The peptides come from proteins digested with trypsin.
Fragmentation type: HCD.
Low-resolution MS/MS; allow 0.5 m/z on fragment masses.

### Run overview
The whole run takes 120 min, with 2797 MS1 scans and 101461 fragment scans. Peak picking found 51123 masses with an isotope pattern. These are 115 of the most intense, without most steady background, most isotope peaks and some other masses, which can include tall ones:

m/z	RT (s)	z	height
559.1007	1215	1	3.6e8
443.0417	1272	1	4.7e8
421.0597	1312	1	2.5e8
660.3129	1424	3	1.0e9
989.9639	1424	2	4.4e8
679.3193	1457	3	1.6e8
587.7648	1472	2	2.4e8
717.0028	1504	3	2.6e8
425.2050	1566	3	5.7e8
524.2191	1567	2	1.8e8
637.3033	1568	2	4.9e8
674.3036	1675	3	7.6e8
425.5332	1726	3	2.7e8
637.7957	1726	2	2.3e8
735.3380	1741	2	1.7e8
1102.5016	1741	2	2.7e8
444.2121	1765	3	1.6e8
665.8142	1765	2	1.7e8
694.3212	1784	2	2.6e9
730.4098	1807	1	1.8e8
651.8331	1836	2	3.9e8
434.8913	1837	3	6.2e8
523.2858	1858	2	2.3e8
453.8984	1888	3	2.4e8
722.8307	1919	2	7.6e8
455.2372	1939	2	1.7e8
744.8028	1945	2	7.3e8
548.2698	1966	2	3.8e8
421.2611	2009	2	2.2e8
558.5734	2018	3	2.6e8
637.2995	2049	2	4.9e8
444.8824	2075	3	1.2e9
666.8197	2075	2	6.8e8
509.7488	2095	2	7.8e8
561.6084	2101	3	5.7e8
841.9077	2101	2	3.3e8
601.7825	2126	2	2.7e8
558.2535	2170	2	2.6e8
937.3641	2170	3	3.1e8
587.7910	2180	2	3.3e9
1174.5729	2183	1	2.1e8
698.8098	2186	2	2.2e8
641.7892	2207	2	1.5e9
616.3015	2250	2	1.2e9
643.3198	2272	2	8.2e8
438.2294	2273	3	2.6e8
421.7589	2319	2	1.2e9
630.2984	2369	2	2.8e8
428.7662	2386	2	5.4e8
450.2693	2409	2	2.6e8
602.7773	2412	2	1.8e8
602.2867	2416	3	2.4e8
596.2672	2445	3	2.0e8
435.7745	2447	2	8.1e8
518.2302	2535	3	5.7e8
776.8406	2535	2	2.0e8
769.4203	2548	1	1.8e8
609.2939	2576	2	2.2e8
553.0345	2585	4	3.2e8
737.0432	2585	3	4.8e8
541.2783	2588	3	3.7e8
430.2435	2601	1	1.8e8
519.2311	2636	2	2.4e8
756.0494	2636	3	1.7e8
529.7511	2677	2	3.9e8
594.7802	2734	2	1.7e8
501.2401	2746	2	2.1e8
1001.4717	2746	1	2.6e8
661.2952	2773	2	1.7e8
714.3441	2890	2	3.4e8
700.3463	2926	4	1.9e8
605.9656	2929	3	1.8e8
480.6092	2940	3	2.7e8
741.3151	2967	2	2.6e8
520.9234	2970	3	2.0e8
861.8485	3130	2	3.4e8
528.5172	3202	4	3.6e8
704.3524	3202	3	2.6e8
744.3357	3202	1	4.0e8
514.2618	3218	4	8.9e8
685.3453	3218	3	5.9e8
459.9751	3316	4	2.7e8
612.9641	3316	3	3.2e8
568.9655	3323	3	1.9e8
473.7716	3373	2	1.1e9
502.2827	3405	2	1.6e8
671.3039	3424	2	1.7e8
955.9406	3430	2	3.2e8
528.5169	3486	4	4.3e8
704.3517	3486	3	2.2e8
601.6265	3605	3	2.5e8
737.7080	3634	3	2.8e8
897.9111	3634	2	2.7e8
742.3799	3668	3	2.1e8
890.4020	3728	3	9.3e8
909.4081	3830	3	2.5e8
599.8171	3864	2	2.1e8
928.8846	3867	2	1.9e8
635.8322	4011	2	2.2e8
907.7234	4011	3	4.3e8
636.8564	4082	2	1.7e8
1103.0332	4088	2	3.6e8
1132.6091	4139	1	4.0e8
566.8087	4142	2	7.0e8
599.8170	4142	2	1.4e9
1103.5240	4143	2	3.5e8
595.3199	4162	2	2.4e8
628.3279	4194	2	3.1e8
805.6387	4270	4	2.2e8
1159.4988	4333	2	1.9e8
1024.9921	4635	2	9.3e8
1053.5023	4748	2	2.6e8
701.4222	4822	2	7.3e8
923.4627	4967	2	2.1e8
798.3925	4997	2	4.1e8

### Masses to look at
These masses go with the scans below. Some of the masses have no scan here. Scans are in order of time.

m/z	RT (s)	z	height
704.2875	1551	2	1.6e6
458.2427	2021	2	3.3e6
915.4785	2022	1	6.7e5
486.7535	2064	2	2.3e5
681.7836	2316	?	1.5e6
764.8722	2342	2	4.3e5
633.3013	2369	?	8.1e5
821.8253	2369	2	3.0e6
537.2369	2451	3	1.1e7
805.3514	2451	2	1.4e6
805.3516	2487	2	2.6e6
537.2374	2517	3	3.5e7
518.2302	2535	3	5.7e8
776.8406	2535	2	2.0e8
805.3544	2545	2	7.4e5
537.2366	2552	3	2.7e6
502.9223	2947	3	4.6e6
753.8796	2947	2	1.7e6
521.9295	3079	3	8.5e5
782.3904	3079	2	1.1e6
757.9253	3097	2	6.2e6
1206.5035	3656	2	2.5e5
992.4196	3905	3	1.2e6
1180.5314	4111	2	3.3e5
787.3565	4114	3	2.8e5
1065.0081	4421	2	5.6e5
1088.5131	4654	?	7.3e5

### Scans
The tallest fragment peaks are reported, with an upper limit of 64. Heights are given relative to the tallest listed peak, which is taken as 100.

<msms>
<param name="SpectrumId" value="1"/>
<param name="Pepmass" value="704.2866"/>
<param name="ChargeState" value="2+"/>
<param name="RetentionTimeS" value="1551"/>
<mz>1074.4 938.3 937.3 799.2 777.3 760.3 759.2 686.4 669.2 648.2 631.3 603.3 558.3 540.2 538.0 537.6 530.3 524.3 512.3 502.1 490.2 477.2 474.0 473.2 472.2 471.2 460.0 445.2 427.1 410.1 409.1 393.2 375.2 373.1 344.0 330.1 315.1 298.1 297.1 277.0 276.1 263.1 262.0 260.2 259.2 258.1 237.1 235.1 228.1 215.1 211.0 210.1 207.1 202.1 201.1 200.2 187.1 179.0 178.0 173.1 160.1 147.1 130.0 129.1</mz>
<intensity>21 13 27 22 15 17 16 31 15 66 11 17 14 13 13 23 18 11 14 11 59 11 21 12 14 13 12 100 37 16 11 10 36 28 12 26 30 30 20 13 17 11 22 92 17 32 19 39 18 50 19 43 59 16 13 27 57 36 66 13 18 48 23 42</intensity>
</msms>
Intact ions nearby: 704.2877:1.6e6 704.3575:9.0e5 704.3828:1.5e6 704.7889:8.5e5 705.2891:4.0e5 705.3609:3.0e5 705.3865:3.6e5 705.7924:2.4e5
Identified fragments:
  147.1 y1
  276.1 y2
  648.2 y5
  777.3 y6
  937.3 y7
  1074.4 y8
  235.1 b2
  471.2 b4
  631.3 b5
  760.3 b6
  129.1 y1-H2O
  373.1 y3-H2O
  759.2 y6-H2O
  207.1 a2
  938.3 y7 M+1
Leading candidate: SFVHC[+57.0215]EPC[+57.0215]DEK - 0.99

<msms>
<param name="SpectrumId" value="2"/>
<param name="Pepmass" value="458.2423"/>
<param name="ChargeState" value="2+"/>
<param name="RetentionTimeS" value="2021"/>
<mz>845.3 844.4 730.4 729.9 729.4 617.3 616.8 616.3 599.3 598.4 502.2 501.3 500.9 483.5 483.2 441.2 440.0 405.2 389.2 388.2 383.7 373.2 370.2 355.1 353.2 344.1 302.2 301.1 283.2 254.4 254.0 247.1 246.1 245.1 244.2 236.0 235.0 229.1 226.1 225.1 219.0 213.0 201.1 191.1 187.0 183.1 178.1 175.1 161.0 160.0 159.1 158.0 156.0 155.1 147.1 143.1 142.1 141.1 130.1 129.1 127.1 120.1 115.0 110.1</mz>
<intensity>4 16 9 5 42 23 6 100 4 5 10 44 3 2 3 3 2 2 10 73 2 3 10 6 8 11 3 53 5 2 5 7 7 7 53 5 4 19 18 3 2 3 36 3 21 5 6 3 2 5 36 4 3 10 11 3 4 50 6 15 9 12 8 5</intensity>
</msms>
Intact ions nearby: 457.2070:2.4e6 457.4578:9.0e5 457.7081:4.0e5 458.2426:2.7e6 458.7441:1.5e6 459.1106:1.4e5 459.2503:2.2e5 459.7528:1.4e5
Identified fragments:
  147.1 y1
  244.2 y2
  301.1 y3
  388.2 y4
  501.3 y5
  616.3 y6
  729.4 y7
  844.4 y8
  187.0 b2
  129.1 y1-H2O
  226.1 y2-H2O
  370.2 y4-H2O
  598.4 y6-H2O
  159.1 a2
  389.2 y4 M+1
  502.2 y5 M+1
  845.3 y8 M+1
Leading candidate: ADIDISGPK - 0.99

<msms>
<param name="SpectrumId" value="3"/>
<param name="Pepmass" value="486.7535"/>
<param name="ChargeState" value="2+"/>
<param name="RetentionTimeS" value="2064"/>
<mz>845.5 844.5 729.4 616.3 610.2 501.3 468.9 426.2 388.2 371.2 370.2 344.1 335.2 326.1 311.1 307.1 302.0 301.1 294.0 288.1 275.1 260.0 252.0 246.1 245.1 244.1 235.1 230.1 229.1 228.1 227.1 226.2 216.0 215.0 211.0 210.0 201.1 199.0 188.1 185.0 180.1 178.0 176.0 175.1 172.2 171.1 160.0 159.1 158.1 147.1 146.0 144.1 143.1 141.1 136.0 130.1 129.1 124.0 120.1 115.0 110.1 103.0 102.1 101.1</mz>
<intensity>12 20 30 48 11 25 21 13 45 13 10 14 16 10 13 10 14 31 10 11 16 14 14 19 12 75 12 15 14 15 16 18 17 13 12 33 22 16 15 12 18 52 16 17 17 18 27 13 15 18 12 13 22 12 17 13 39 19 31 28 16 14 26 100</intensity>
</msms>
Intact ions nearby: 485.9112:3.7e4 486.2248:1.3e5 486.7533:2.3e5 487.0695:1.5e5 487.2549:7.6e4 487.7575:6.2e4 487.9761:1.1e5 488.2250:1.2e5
Identified fragments:
  147.1 y1
  301.1 y3
  388.2 y4
  501.3 y5
  616.3 y6
  729.4 y7
  129.1 y1-H2O
  370.2 y4-H2O
  371.2 y4-NH3
  216.0 a2
  226.2 y2-H2O or b2-H2O
  244.1 b2 or y2
Leading candidate: AD[+57.0215]IDISGPK - 0.50; alternatively [+57.0215]-ADIDISGPK - 0.40; alternatively something else - 0.10
Too few site-determining ions to place the modification firmly.

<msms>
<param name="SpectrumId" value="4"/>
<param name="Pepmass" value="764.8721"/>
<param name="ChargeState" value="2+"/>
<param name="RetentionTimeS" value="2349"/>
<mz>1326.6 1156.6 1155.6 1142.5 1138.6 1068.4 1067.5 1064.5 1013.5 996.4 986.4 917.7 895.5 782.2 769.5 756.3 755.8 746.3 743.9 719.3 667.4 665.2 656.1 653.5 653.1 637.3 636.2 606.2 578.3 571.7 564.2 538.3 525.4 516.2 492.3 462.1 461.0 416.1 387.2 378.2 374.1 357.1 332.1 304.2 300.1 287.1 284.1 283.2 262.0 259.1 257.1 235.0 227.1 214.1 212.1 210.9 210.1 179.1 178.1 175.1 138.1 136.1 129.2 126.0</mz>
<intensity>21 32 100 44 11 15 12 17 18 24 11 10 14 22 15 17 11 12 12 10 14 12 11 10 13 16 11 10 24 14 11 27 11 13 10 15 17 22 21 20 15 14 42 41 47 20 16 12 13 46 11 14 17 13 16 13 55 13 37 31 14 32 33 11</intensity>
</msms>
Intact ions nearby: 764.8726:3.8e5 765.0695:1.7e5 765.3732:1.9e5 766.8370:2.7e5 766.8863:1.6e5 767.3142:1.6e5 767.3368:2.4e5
Identified fragments:
  175.1 y1
  387.2 y3
  516.2 y4
  1155.6 y10
  578.3 y10++
  374.1 b2
  667.4 b5
  1013.5 b8
  1142.5 b9
  571.7 b9++
  257.1 y2-NH3
  357.1 b2-NH3
  996.4 b8-NH3
  1326.6 a11
  755.8 parent-H2O++
  1156.6 y10 M+1
Leading candidate: [+57.0215]-C[+57.0215]RPPVGC[+57.0215]EELVR - 0.80; alternatively something else - 0.20

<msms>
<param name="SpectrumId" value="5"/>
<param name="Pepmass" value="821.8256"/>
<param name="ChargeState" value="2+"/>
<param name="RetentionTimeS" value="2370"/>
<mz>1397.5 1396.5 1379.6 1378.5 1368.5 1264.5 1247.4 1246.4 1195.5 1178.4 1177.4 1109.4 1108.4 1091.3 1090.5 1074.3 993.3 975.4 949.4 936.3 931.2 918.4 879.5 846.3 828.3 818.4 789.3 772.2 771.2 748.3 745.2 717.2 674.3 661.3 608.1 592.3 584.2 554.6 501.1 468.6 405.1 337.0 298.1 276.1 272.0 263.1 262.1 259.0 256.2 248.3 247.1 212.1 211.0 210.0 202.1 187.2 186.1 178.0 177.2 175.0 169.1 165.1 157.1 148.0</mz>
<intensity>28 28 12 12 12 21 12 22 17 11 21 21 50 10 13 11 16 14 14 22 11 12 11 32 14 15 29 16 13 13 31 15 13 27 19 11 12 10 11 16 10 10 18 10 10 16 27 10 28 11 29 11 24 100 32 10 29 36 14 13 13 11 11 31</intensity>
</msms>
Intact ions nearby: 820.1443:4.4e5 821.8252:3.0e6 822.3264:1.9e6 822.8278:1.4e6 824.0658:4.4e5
Identified fragments:
  148.0 y1
  247.1 y2
  608.1 b5
  745.2 b6
  846.3 b7
  993.3 b8
  1108.4 b9
  1396.5 b12
  828.3 b7-H2O
  975.4 b8-H2O
  1264.5 b11-H2O
  1378.5 b12-H2O
  717.2 a6
  1368.5 a12
  1177.4 b10-H2O or y10-H2O
  1195.5 y10 or b10
  1109.4 b9 M+1
  1379.6 b12-H2O M+1
  1397.5 b12 M+1
Leading candidate: GDFQC[+57.0215]HTFDSSNVE - 0.99

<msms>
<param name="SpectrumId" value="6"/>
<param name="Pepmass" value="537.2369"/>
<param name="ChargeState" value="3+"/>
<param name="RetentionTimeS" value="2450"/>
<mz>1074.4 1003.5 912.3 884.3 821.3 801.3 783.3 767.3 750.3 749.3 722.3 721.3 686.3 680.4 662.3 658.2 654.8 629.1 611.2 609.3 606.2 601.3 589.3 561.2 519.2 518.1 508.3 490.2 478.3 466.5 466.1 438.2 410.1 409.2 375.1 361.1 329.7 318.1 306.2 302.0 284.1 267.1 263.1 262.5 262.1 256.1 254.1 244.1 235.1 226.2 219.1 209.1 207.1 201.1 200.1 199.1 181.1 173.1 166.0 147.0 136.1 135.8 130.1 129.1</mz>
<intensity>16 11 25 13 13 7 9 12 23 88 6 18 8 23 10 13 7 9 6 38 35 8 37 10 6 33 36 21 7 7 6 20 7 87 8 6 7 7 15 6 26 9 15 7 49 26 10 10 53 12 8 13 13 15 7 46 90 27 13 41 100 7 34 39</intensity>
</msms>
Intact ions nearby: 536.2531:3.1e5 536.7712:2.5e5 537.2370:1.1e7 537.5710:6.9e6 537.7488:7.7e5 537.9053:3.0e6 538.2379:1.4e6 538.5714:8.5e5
Identified fragments:
  147.0 y1
  262.1 y2
  409.2 y3
  508.3 y4
  609.3 y5
  680.4 y6
  1003.5 y8
  1074.4 y9
  606.2 y10++
  654.8 y11++
  302.0 b2
  767.3 b6
  601.3 b10++
  129.1 y1-H2O
  244.1 y2-H2O
  490.2 y4-H2O
  662.3 y6-H2O
  284.1 b2-H2O
  589.3 b5-H2O
  749.3 b6-H2O
  375.1 b6-H2O++
  912.3 b7-H2O
  136.1 Y immonium
  410.1 y3 M+1
  750.3 b6-H2O M+1
Leading candidate: [+57.0215]-EDPHAC[+57.0215]YATVFDK - 0.40; alternatively E[+57.0215]DPHAC[+57.0215]YATVFDK - 0.30; alternatively something else - 0.30
Too few site-determining ions to place the modification firmly.

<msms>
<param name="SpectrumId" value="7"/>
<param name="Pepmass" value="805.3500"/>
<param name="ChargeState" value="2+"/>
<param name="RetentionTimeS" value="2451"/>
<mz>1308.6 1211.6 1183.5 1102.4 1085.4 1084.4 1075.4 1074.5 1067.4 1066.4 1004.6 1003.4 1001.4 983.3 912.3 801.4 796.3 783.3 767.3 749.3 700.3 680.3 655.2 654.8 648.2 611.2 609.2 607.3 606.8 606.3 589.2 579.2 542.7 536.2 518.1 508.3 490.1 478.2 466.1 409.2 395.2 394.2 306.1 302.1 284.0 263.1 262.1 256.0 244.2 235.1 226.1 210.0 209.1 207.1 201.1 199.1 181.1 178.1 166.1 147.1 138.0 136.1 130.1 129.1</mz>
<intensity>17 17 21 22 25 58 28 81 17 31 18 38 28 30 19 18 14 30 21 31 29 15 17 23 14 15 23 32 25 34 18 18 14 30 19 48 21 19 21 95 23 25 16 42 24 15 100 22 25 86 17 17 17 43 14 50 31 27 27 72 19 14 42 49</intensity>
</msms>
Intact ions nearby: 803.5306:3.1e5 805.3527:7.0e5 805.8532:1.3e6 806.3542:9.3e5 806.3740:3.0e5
Identified fragments:
  147.1 y1
  262.1 y2
  409.2 y3
  508.3 y4
  609.2 y5
  680.3 y6
  1003.4 y8
  1074.5 y9
  1211.6 y10
  606.3 y10++
  1308.6 y11
  654.8 y11++
  302.1 b2
  536.2 b4
  767.3 b6
  1001.4 b8
  1102.4 b9
  129.1 y1-H2O
  244.2 y2-H2O
  284.0 b2-H2O
  518.1 b4-H2O
  589.2 b5-H2O
  749.3 b6-H2O
  912.3 b7-H2O
  983.3 b8-H2O
  1084.4 b9-H2O
  1183.5 b10-H2O
  579.2 a5
  796.3 parent-H2O++
  136.1 Y immonium
  1004.6 y8 M+1
  1075.4 y9 M+1
  1085.4 b9-H2O M+1
Leading candidate: E[+57.0215]DPHAC[+57.0215]YATVFDK - 0.35; alternatively [+57.0215]-EDPHAC[+57.0215]YATVFDK - 0.25; alternatively ED[+57.0215]PHAC[+57.0215]YATVFDK - 0.15; alternatively something else - 0.25
Too few site-determining ions to place the modification firmly.

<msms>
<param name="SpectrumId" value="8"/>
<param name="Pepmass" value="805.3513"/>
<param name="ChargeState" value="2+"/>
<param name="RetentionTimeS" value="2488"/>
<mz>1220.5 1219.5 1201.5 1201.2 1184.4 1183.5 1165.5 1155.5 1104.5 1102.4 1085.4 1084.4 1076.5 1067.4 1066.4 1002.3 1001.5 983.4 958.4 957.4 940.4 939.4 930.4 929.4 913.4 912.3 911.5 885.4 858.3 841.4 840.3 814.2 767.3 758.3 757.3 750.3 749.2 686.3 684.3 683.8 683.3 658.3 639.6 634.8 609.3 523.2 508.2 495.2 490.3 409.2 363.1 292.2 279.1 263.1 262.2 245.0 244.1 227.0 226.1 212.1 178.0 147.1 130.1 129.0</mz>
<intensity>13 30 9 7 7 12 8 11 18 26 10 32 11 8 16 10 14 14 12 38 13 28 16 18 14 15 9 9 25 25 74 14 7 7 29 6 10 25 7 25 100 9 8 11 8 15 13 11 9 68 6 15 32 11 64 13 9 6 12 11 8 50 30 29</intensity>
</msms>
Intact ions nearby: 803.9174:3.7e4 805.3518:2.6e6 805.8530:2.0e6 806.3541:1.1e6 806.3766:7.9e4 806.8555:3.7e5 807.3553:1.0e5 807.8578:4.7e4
Identified fragments:
  147.1 y1
  262.2 y2
  409.2 y3
  609.3 y5
  634.8 y10++
  683.3 y11++
  245.0 b2
  767.3 b6
  1001.5 b8
  1102.4 b9
  1201.5 b10
  130.1 y1-NH3
  490.3 y4-H2O
  749.2 b6-H2O
  912.3 b7-H2O
  983.4 b8-H2O
  1084.4 b9-H2O
  1183.5 b10-H2O
  508.2 y4 or a4
  1085.4 b9-H2O M+1
  1184.4 b10-H2O M+1
Leading candidate: EDPH[+57.0215]AC[+57.0215]YATVFDK - 0.75; alternatively something else - 0.25

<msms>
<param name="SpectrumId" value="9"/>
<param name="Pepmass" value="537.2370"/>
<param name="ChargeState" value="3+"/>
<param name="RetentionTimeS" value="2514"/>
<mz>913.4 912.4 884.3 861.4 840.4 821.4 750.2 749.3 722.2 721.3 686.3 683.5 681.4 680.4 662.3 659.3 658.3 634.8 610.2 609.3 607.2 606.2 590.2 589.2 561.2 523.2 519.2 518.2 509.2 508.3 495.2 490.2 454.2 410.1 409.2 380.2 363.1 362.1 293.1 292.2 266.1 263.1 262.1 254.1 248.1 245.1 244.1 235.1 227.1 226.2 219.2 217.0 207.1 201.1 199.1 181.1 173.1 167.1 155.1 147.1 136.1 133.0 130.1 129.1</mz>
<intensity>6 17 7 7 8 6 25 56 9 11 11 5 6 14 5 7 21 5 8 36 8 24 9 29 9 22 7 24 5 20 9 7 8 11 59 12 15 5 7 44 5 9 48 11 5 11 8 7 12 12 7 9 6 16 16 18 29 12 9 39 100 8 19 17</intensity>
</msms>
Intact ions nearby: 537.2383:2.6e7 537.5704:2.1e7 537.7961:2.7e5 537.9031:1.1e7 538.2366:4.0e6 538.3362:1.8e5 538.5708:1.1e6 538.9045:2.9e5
Identified fragments:
  147.1 y1
  262.1 y2
  409.2 y3
  508.3 y4
  609.3 y5
  680.4 y6
  634.8 y10++
  683.5 y11++
  245.1 b2
  129.1 y1-H2O
  130.1 y1-NH3
  244.1 y2-H2O
  490.2 y4-H2O
  227.1 b2-H2O
  518.2 b4-H2O
  589.2 b5-H2O
  912.4 b7-H2O
  217.0 a2
  136.1 Y immonium
  410.1 y3 M+1
  509.2 y4 M+1
  519.2 b4-H2O M+1
  590.2 b5-H2O M+1
  610.2 y5 M+1
  681.4 y6 M+1
  913.4 b7-H2O M+1
Leading candidate: EDPH[+57.0215]AC[+57.0215]YATVFDK - 0.35; alternatively [+57.0215]-EDPHAC[+57.0215]YATVFDK - 0.25; alternatively E[+57.0215]DPHAC[+57.0215]YATVFDK - 0.10; alternatively something else - 0.30
Too few site-determining ions to place the modification firmly.

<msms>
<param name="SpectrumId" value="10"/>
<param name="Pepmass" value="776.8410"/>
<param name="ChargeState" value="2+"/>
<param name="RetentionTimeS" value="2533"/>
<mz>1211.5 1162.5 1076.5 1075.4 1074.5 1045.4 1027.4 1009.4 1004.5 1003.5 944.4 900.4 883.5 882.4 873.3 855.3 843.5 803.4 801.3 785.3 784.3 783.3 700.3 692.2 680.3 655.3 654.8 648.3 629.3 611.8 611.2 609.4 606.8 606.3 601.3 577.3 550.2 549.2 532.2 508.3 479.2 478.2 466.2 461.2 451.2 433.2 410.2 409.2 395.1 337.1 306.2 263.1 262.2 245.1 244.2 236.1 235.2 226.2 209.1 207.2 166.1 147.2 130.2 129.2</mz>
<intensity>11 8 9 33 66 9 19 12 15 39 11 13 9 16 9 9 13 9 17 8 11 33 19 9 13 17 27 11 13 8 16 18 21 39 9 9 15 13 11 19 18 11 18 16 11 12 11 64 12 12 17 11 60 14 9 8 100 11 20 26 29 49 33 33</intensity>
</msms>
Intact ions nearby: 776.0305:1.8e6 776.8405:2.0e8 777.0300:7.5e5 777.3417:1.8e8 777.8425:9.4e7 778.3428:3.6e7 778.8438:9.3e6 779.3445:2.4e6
Identified fragments:
  147.2 y1
  262.2 y2
  409.2 y3
  508.3 y4
  609.4 y5
  680.3 y6
  843.5 y7
  1003.5 y8
  1074.5 y9
  1211.5 y10
  606.3 y10++
  654.8 y11++
  245.1 b2
  479.2 b4
  550.2 b5
  873.3 b7
  944.4 b8
  1045.4 b9
  129.2 y1-H2O
  244.2 y2-H2O
  461.2 b4-H2O
  532.2 b5-H2O
  692.2 b6-H2O
  855.3 b7-H2O
  1027.4 b9-H2O
  451.2 a4
  410.2 y3 M+1
  1004.5 y8 M+1
  1075.4 y9 M+1
Leading candidate: EDPHAC[+57.0215]YATVFDK - 0.99

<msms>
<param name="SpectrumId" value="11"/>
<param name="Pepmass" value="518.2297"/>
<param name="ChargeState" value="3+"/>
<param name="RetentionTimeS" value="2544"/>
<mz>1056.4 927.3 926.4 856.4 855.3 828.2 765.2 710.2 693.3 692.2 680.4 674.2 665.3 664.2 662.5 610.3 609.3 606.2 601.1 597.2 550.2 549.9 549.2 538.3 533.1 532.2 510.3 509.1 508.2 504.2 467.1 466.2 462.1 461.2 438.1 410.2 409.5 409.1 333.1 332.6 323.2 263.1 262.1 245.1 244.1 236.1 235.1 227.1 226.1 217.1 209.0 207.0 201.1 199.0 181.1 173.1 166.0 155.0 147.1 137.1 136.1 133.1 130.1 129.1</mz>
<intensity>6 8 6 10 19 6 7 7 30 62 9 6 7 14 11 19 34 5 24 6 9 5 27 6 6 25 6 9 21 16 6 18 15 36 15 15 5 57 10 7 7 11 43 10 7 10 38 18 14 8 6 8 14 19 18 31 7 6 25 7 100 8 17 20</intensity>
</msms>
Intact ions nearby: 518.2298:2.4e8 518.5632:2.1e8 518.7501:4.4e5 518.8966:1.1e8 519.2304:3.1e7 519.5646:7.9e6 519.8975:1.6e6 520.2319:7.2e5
The same neutral mass as scan 10, at another charge and at about the same time. The peaks in common include that scan's b2, y1, y2, y3, y4, y5, y6 and y10++.
Identified fragments:
  147.1 y1
  262.1 y2
  409.1 y3
  508.2 y4
  609.3 y5
  680.4 y6
  606.2 y10++
  245.1 b2
  710.2 b6
  129.1 y1-H2O
  244.1 y2-H2O
  1056.4 y9-H2O
  227.1 b2-H2O
  461.2 b4-H2O
  532.2 b5-H2O
  692.2 b6-H2O
  855.3 b7-H2O
  926.4 b8-H2O
  217.1 a2
  136.1 Y immonium
  462.1 b4-H2O M+1
  509.1 y4 M+1
  533.1 b5-H2O M+1
  693.3 b6-H2O M+1
  856.4 b7-H2O M+1
Leading candidate: EDPHAC[+57.0215]YATVFDK - 0.99

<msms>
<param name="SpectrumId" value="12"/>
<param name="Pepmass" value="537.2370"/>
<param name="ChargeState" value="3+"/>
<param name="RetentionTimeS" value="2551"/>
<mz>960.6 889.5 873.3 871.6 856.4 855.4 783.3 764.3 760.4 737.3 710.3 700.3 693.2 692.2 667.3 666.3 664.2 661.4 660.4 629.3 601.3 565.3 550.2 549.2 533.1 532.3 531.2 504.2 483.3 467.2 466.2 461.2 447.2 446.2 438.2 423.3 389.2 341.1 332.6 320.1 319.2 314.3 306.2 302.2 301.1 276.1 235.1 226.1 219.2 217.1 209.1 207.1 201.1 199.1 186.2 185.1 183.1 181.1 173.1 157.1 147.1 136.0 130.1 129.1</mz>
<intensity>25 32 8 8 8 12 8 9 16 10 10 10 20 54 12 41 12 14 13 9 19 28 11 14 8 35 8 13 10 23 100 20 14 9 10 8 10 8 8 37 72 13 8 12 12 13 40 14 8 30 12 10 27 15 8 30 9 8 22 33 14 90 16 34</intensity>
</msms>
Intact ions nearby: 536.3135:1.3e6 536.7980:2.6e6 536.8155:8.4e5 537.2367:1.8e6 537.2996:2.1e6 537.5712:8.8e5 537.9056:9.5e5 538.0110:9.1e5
Against scan 10, this peptide measures about 57.02 Da heavier. Recurring here: that scan's b7 and y1. Shifted by that mass: that scan's y2 to 319.2, y3 to 466.2, y4 to 565.3, y5 to 666.3, y6 to 737.3.
Identified fragments:
  147.1 y1
  319.2 y2
  466.2 y3
  565.3 y4
  666.3 y5
  737.3 y6
  710.3 b6
  873.3 b7
  129.1 y1-H2O
  301.1 y2-H2O
  302.2 y2-NH3
  461.2 b4-H2O
  532.3 b5-H2O
  217.1 a2
  136.0 Y immonium
  467.2 y3 M+1
  533.1 b5-H2O M+1
  667.3 y5 M+1
Leading candidate: EDPHAC[+57.0215]YATVFD[+57.0215]K - 0.90

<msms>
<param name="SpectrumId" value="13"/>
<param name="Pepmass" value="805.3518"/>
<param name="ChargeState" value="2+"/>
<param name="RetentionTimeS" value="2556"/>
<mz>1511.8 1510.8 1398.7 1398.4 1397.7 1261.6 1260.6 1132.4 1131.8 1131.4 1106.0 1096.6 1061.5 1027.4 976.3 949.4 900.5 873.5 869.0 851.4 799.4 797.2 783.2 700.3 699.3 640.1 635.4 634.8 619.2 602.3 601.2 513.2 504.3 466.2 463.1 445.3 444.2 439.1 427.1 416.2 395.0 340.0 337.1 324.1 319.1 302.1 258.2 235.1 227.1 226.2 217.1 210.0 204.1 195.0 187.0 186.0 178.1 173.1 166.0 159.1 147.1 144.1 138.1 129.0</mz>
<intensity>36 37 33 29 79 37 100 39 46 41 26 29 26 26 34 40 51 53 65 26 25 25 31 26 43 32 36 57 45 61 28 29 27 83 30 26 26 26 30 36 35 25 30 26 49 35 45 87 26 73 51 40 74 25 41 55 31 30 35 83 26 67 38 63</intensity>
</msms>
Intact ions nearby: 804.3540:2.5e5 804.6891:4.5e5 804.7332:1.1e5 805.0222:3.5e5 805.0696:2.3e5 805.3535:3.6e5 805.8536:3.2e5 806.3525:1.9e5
Same neutral mass as scan 12, at another charge and at about the same time. Recurring here: that scan's b7, y1, y2 and y3.
Identified fragments:
  147.1 y1
  319.1 y2
  466.2 y3
  900.5 y7
  1131.8 y9
  634.8 y10++
  873.5 b7
  129.0 y1-H2O
  324.1 b3-H2O
  1027.4 b9-H2O
  217.1 a2
  797.2 parent-NH3++
Leading candidate: EDPHAC[+57.0215]YATVFD[+57.0215]K - 0.60; alternatively EDPHAC[+57.0215]YATVFDK[+57.0215] - 0.15; alternatively something else - 0.25
Too few site-determining ions to place the modification firmly.

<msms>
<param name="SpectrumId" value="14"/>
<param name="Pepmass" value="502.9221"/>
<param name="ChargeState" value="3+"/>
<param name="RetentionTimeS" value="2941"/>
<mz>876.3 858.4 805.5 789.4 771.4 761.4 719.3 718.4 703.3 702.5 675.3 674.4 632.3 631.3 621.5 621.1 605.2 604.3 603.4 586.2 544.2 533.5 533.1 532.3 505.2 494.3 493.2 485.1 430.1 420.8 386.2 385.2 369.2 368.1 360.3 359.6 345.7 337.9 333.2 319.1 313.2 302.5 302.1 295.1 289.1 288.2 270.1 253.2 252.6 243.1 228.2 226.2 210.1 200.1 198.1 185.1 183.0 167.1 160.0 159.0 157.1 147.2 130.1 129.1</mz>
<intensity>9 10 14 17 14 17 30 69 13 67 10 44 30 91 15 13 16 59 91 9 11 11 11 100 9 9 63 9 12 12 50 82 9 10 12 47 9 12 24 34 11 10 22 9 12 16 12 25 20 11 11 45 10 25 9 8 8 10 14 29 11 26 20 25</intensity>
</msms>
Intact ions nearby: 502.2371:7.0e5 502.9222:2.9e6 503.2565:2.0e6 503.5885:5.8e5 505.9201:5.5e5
Identified fragments:
  147.2 y1
  333.2 y2
  167.1 y2++
  493.2 y3
  621.1 y4
  718.4 y5
  359.6 y5++
  385.2 b3
  532.3 b4
  631.3 b5
  702.5 b6
  789.4 b7
  129.1 y1-H2O
  253.2 b2-NH3
  771.4 b7-H2O
  603.4 a5 or y4-H2O
  159.0 W immonium
  494.3 y3 M+1
  533.1 b4 M+1
  632.3 b5 M+1
  703.3 b6 M+1
  719.3 y5 M+1
Leading candidate: LRDFVASPQC[+57.0215]WK - 0.99

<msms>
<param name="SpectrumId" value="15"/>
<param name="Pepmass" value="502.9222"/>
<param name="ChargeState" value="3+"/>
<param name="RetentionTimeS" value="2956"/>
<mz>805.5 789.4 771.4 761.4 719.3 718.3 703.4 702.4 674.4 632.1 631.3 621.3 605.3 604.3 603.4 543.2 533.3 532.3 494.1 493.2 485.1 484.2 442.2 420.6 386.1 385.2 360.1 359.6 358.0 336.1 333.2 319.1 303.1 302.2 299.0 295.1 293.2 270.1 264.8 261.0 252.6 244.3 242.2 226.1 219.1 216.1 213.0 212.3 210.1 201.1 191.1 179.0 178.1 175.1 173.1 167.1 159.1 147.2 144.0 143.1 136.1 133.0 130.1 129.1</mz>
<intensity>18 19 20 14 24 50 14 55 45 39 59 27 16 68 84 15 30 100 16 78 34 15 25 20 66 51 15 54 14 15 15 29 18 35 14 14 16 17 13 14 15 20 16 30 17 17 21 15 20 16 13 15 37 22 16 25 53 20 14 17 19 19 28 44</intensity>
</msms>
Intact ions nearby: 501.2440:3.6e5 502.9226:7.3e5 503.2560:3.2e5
Same precursor as scan 14 and at about the same time. Shared peaks include scan 14's b7, y1, y2, y2++, y3, y4, y5 and y5++.
Identified fragments:
  147.2 y1
  333.2 y2
  167.1 y2++
  493.2 y3
  621.3 y4
  718.3 y5
  359.6 y5++
  270.1 b2
  385.2 b3
  532.3 b4
  631.3 b5
  702.4 b6
  789.4 b7
  129.1 y1-H2O
  771.4 b7-H2O
  242.2 a2
  159.1 W immonium
  494.1 y3 M+1
  533.3 b4 M+1
  703.4 b6 M+1
  719.3 y5 M+1
Leading candidate: LRDFVASPQC[+57.0215]WK - 0.99

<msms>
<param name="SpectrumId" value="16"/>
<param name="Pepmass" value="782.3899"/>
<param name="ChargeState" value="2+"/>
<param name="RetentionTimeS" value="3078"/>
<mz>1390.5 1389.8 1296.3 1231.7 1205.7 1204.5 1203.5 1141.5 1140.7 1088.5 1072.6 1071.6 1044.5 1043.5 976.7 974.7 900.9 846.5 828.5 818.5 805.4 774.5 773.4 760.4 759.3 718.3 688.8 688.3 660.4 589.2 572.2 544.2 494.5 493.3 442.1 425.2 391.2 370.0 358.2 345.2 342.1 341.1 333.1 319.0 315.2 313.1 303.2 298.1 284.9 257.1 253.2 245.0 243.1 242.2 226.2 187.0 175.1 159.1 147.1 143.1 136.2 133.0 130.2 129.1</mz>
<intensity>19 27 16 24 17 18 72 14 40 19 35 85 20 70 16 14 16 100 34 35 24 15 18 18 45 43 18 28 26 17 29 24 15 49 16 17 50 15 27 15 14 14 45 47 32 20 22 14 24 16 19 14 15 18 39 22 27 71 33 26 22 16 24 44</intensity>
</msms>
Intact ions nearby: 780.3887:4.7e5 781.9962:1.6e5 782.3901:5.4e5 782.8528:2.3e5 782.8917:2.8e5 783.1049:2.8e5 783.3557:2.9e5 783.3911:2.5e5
Compared with scan 15, the neutral mass is about 57.02 Da heavier. Recurring here: scan 15's y1, y2, y3 and y5. Shifted by that mass: that scan's b3 to 442.1, b4 to 589.2, b5 to 688.3, b6 to 759.3, b7 to 846.5.
Identified fragments:
  147.1 y1
  333.1 y2
  493.3 y3
  718.3 y5
  805.4 y6
  442.1 b3
  589.2 b4
  688.3 b5
  759.3 b6
  846.5 b7
  1071.6 b9
  1231.7 b10
  129.1 y1-H2O
  315.2 y2-H2O
  253.2 b2-NH3
  425.2 b3-NH3
  572.2 b4-NH3
  828.5 b7-H2O
  242.2 a2
  660.4 a5
  773.4 parent-H2O++
  159.1 W immonium
  760.4 b6 M+1
  1072.6 b9 M+1
Leading candidate: LRD[+57.0215]FVASPQC[+57.0215]WK - 0.65; alternatively [+57.0215]-LRDFVASPQC[+57.0215]WK - 0.05; alternatively something else - 0.30
Too few site-determining ions to place the modification firmly.

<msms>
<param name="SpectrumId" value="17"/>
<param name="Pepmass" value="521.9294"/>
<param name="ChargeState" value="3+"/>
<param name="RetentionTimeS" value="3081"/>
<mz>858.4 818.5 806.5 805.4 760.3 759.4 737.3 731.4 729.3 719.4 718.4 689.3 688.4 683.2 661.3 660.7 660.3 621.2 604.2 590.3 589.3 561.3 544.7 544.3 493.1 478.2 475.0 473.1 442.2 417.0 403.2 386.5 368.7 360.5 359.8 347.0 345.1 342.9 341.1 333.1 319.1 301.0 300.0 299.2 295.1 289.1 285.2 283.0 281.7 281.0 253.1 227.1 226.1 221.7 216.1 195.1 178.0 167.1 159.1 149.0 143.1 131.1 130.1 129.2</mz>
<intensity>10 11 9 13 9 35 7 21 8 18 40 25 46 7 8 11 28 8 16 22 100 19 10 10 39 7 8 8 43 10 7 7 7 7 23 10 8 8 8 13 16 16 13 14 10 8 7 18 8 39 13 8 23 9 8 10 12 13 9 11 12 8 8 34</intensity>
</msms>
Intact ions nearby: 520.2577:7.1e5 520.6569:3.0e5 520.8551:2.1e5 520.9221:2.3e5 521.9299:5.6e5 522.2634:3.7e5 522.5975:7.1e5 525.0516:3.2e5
Compared with scan 15, this peptide measures about 57.02 Da heavier. Shared peaks include scan 15's y2, y2++, y3, y4, y5 and y5++. Shifted by that mass: scan 15's b3 to 442.2, b4 to 589.3, b5 to 688.4, b6 to 759.4.
Identified fragments:
  333.1 y2
  167.1 y2++
  493.1 y3
  621.2 y4
  718.4 y5
  359.8 y5++
  805.4 y6
  403.2 y6++
  442.2 b3
  221.7 b3++
  589.3 b4
  295.1 b4++
  688.4 b5
  759.4 b6
  129.2 y1-H2O
  858.4 y7-H2O
  143.1 a1
  299.2 a2
  561.3 a4
  159.1 W immonium
  590.3 b4 M+1
  689.3 b5 M+1
  719.4 y5 M+1
  760.3 b6 M+1
  806.5 y6 M+1
Leading candidate: [+57.0215]-LRDFVASPQC[+57.0215]WK - 0.55; alternatively LRD[+57.0215]FVASPQC[+57.0215]WK - 0.15; alternatively something else - 0.30
Too few site-determining ions to place the modification firmly.

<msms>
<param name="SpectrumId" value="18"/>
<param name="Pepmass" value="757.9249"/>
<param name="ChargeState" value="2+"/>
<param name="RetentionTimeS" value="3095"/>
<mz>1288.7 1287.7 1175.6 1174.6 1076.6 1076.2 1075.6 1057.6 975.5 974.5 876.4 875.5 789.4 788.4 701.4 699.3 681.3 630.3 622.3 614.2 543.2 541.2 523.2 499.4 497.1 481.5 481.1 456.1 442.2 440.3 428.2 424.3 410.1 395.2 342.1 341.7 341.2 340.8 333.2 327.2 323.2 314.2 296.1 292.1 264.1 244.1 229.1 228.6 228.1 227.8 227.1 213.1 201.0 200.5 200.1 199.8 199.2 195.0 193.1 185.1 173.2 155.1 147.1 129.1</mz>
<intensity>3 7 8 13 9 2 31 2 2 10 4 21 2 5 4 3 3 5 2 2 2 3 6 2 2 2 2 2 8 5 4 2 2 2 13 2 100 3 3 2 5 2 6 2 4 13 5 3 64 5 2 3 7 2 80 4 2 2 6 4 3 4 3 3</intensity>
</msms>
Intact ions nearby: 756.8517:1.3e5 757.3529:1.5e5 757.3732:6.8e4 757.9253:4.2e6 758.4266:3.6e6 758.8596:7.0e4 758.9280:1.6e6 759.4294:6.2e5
Identified fragments: nothing assigned
Leading candidate: no confident match

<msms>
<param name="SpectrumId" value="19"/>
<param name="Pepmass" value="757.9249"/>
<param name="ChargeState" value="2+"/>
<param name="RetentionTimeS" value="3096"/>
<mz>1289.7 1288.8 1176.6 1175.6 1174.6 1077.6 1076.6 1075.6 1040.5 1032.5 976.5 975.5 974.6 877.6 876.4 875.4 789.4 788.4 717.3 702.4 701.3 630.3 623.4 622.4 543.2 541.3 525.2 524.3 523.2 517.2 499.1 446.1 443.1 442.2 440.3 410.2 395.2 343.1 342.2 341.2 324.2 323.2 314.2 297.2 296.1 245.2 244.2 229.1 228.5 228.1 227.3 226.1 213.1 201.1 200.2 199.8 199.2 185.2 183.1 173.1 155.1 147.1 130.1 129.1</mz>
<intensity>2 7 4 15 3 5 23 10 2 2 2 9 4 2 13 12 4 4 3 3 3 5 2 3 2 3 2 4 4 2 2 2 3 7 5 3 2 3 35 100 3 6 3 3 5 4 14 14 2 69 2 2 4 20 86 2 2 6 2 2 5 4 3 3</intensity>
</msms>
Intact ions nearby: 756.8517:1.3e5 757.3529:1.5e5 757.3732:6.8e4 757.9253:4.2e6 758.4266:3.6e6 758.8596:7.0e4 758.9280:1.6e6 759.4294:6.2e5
Identified fragments:
  147.1 y1
  244.2 y2
  341.2 y3
  173.1 b2
  1075.6 b11
  1174.6 b12
  129.1 y1-H2O
  130.1 y1-NH3
  226.1 y2-H2O
  323.2 y3-H2O
  788.4 y9-NH3
  155.1 b2-H2O
Leading candidate: DGKRRPGPGPGVPPK - 0.40; alternatively PDQPLKVMPAPPPK - 0.20; alternatively something else - 0.40
More than one sequence is compatible with the scan.

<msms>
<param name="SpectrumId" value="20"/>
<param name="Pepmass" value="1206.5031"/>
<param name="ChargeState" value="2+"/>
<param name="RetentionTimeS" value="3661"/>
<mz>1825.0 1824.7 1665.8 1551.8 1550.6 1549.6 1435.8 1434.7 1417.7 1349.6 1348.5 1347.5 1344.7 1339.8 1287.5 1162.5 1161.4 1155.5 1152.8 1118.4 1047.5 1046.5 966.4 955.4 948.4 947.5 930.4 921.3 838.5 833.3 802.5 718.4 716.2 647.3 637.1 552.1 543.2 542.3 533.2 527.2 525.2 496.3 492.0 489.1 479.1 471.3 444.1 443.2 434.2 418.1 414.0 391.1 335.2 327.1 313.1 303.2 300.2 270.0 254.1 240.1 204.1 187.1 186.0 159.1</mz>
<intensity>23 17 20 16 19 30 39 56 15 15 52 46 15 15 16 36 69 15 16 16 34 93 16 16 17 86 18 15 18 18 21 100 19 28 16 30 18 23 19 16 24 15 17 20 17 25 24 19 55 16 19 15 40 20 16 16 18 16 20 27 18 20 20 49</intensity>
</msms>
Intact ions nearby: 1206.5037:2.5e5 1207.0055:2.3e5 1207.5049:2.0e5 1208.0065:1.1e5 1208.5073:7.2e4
Identified fragments:
  335.2 y2
  434.2 y3
  533.2 y4
  647.3 y5
  718.4 y6
  833.3 y7
  947.5 y8
  1046.5 y9
  1161.4 y10
  1347.5 y11
  1434.7 y12
  1549.6 y13
  1824.7 y15
  489.1 b5
  930.4 y8-NH3
  1417.7 y12-NH3
  313.1 b3-H2O
  471.3 b5-H2O
  1348.5 b12-H2O
  303.2 a3
  159.1 W immonium
  948.4 y8 M+1
  1047.5 y9 M+1
  1162.5 y10 M+1
  1349.6 b12-H2O M+1
  1435.8 y12 M+1
  1550.6 y13 M+1
Leading candidate: GSWGTVC[+57.0215]DDSWDVNDANVVC[+57.0215]R - 0.99

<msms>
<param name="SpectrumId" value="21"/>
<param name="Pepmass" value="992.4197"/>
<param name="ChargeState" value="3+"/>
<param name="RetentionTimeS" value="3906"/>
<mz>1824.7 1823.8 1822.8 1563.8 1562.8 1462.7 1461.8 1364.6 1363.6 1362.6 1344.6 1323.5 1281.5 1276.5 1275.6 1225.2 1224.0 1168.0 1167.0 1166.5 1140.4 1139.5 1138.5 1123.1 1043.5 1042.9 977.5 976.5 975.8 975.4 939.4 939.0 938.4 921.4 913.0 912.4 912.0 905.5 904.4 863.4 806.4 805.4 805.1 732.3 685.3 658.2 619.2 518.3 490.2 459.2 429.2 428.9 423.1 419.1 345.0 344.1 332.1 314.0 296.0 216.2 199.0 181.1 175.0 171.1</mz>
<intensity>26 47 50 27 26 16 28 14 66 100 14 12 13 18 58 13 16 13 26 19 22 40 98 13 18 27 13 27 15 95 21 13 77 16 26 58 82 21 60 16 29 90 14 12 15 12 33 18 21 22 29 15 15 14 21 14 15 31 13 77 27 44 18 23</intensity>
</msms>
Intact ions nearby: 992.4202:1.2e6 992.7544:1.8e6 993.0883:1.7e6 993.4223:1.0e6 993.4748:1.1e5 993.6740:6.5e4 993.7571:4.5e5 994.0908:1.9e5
Identified fragments:
  175.0 y1
  490.2 y3
  619.2 y4
  805.4 y6
  904.4 y7
  975.4 y8
  1138.5 y9
  1275.6 y10
  1362.6 y11
  1461.8 y12
  1562.8 y13
  863.4 y14++
  1822.8 y15
  912.0 y15++
  1042.9 y17++
  1123.1 y18++
  1167.0 y19++
  1224.0 y20++
  1281.5 y21++
  216.2 b2
  1344.6 y11-H2O
  199.0 b2-NH3
  296.0 b3-NH3
  1323.5 y22-NH3++ or y22-H2O++
  806.4 y6 M+1
  905.5 y7 M+1
  1139.5 y9 M+1
  1276.5 y10 M+1
  1363.6 y11 M+1
  1462.7 y12 M+1
  1563.8 y13 M+1
  1823.8 y15 M+1
Leading candidate: SQPTDDSC[+57.0215]FDPYTVSHYAVGEEWER - 0.99

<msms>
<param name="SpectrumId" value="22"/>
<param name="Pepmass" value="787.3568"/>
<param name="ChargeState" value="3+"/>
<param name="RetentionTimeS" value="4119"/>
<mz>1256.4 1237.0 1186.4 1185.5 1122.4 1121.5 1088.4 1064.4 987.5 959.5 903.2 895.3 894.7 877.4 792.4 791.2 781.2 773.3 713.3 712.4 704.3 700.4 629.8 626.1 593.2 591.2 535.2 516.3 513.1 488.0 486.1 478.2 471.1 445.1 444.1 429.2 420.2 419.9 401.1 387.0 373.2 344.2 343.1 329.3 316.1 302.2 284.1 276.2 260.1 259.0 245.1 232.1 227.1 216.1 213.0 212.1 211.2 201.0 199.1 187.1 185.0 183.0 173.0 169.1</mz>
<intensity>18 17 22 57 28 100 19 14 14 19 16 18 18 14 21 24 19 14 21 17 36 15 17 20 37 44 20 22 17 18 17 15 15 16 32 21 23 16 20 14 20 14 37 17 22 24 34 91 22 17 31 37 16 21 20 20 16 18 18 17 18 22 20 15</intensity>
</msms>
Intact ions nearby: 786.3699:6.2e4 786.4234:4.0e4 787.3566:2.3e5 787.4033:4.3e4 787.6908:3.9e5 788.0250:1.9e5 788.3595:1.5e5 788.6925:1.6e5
Identified fragments:
  276.2 y2
  478.2 y4
  535.2 y5
  1088.4 y9
  1185.5 y10
  593.2 y10++
  1256.4 y11
  444.1 b4
  591.2 b5
  704.3 b6
  791.2 b7
  773.3 b7-H2O
  987.5 b9-H2O
  373.2 b3 or y3-H2O
  1186.4 y10 M+1
Leading candidate: C[+57.0215]DPAFLSITVAPENYM[+15.9949]GSDTR - 0.99

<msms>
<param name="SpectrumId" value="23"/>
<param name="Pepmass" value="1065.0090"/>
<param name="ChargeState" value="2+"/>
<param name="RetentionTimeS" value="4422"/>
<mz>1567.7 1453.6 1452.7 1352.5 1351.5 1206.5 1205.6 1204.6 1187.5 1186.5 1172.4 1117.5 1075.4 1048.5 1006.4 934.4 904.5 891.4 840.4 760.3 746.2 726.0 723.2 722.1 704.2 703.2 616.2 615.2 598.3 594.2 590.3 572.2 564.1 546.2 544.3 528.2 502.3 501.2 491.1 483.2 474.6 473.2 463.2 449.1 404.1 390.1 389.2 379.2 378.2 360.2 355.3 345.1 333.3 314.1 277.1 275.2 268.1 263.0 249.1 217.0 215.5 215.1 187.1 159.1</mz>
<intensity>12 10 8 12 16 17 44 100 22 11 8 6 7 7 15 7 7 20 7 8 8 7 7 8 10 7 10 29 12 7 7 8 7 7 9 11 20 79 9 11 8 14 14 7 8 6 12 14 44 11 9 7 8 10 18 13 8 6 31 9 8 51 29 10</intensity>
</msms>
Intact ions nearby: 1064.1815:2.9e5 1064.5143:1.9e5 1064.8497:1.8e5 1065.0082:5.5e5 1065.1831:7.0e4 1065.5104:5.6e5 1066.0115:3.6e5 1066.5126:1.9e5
Identified fragments:
  275.2 y3
  404.1 y4
  501.2 y5
  615.2 y6
  891.4 y8
  1006.4 y9
  1204.6 y11
  1351.5 y12
  1452.7 y13
  1567.7 y14
  215.1 b2
  378.2 b3
  483.2 y5-H2O
  598.3 y6-NH3
  1186.5 y11-H2O
  1187.5 y11-NH3
  360.2 b3-H2O
  473.2 b4-H2O
  544.3 b5-H2O
  760.3 b7-H2O
  187.1 a2
  463.2 a4
  379.2 b3 M+1
  502.3 y5 M+1
  616.2 y6 M+1
  1205.6 y11 M+1
  1352.5 y12 M+1
Leading candidate: TLYLADTFPTDFENPEGAK - 0.75; alternatively TLYLADTFPTNFEDPEGAK - 0.25
More than one sequence is compatible with the scan.

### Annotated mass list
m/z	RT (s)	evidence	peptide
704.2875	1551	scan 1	SFVHC[+57.0215]EPC[+57.0215]DEK
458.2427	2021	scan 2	ADIDISGPK
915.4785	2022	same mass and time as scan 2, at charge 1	ADIDISGPK
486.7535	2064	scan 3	AD[+57.0215]IDISGPK (site uncertain)
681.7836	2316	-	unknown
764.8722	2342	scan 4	[+57.0215]-C[+57.0215]RPPVGC[+57.0215]EELVR (uncertain)
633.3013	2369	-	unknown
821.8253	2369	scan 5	GDFQC[+57.0215]HTFDSSNVE
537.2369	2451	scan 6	[+57.0215]-EDPHAC[+57.0215]YATVFDK (only a guess)
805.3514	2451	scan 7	E[+57.0215]DPHAC[+57.0215]YATVFDK (only a guess)
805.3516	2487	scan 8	EDPH[+57.0215]AC[+57.0215]YATVFDK (uncertain)
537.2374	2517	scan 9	EDPH[+57.0215]AC[+57.0215]YATVFDK (only a guess)
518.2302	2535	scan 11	EDPHAC[+57.0215]YATVFDK
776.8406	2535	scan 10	EDPHAC[+57.0215]YATVFDK
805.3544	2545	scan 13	EDPHAC[+57.0215]YATVFD[+57.0215]K (uncertain)
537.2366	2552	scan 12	EDPHAC[+57.0215]YATVFD[+57.0215]K
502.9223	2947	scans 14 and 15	LRDFVASPQC[+57.0215]WK
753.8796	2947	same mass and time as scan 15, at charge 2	LRDFVASPQC[+57.0215]WK
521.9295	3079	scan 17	[+57.0215]-LRDFVASPQC[+57.0215]WK (uncertain)
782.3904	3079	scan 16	LRD[+57.0215]FVASPQC[+57.0215]WK (uncertain)
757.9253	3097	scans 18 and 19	DGKRRPGPGPGVPPK (only a guess)
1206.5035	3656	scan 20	GSWGTVC[+57.0215]DDSWDVNDANVVC[+57.0215]R
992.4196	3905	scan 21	SQPTDDSC[+57.0215]FDPYTVSHYAVGEEWER
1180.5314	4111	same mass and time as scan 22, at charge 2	C[+57.0215]DPAFLSITVAPENYM[+15.9949]GSDTR
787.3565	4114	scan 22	C[+57.0215]DPAFLSITVAPENYM[+15.9949]GSDTR
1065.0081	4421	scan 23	TLYLADTFPTDFENPEGAK (uncertain)
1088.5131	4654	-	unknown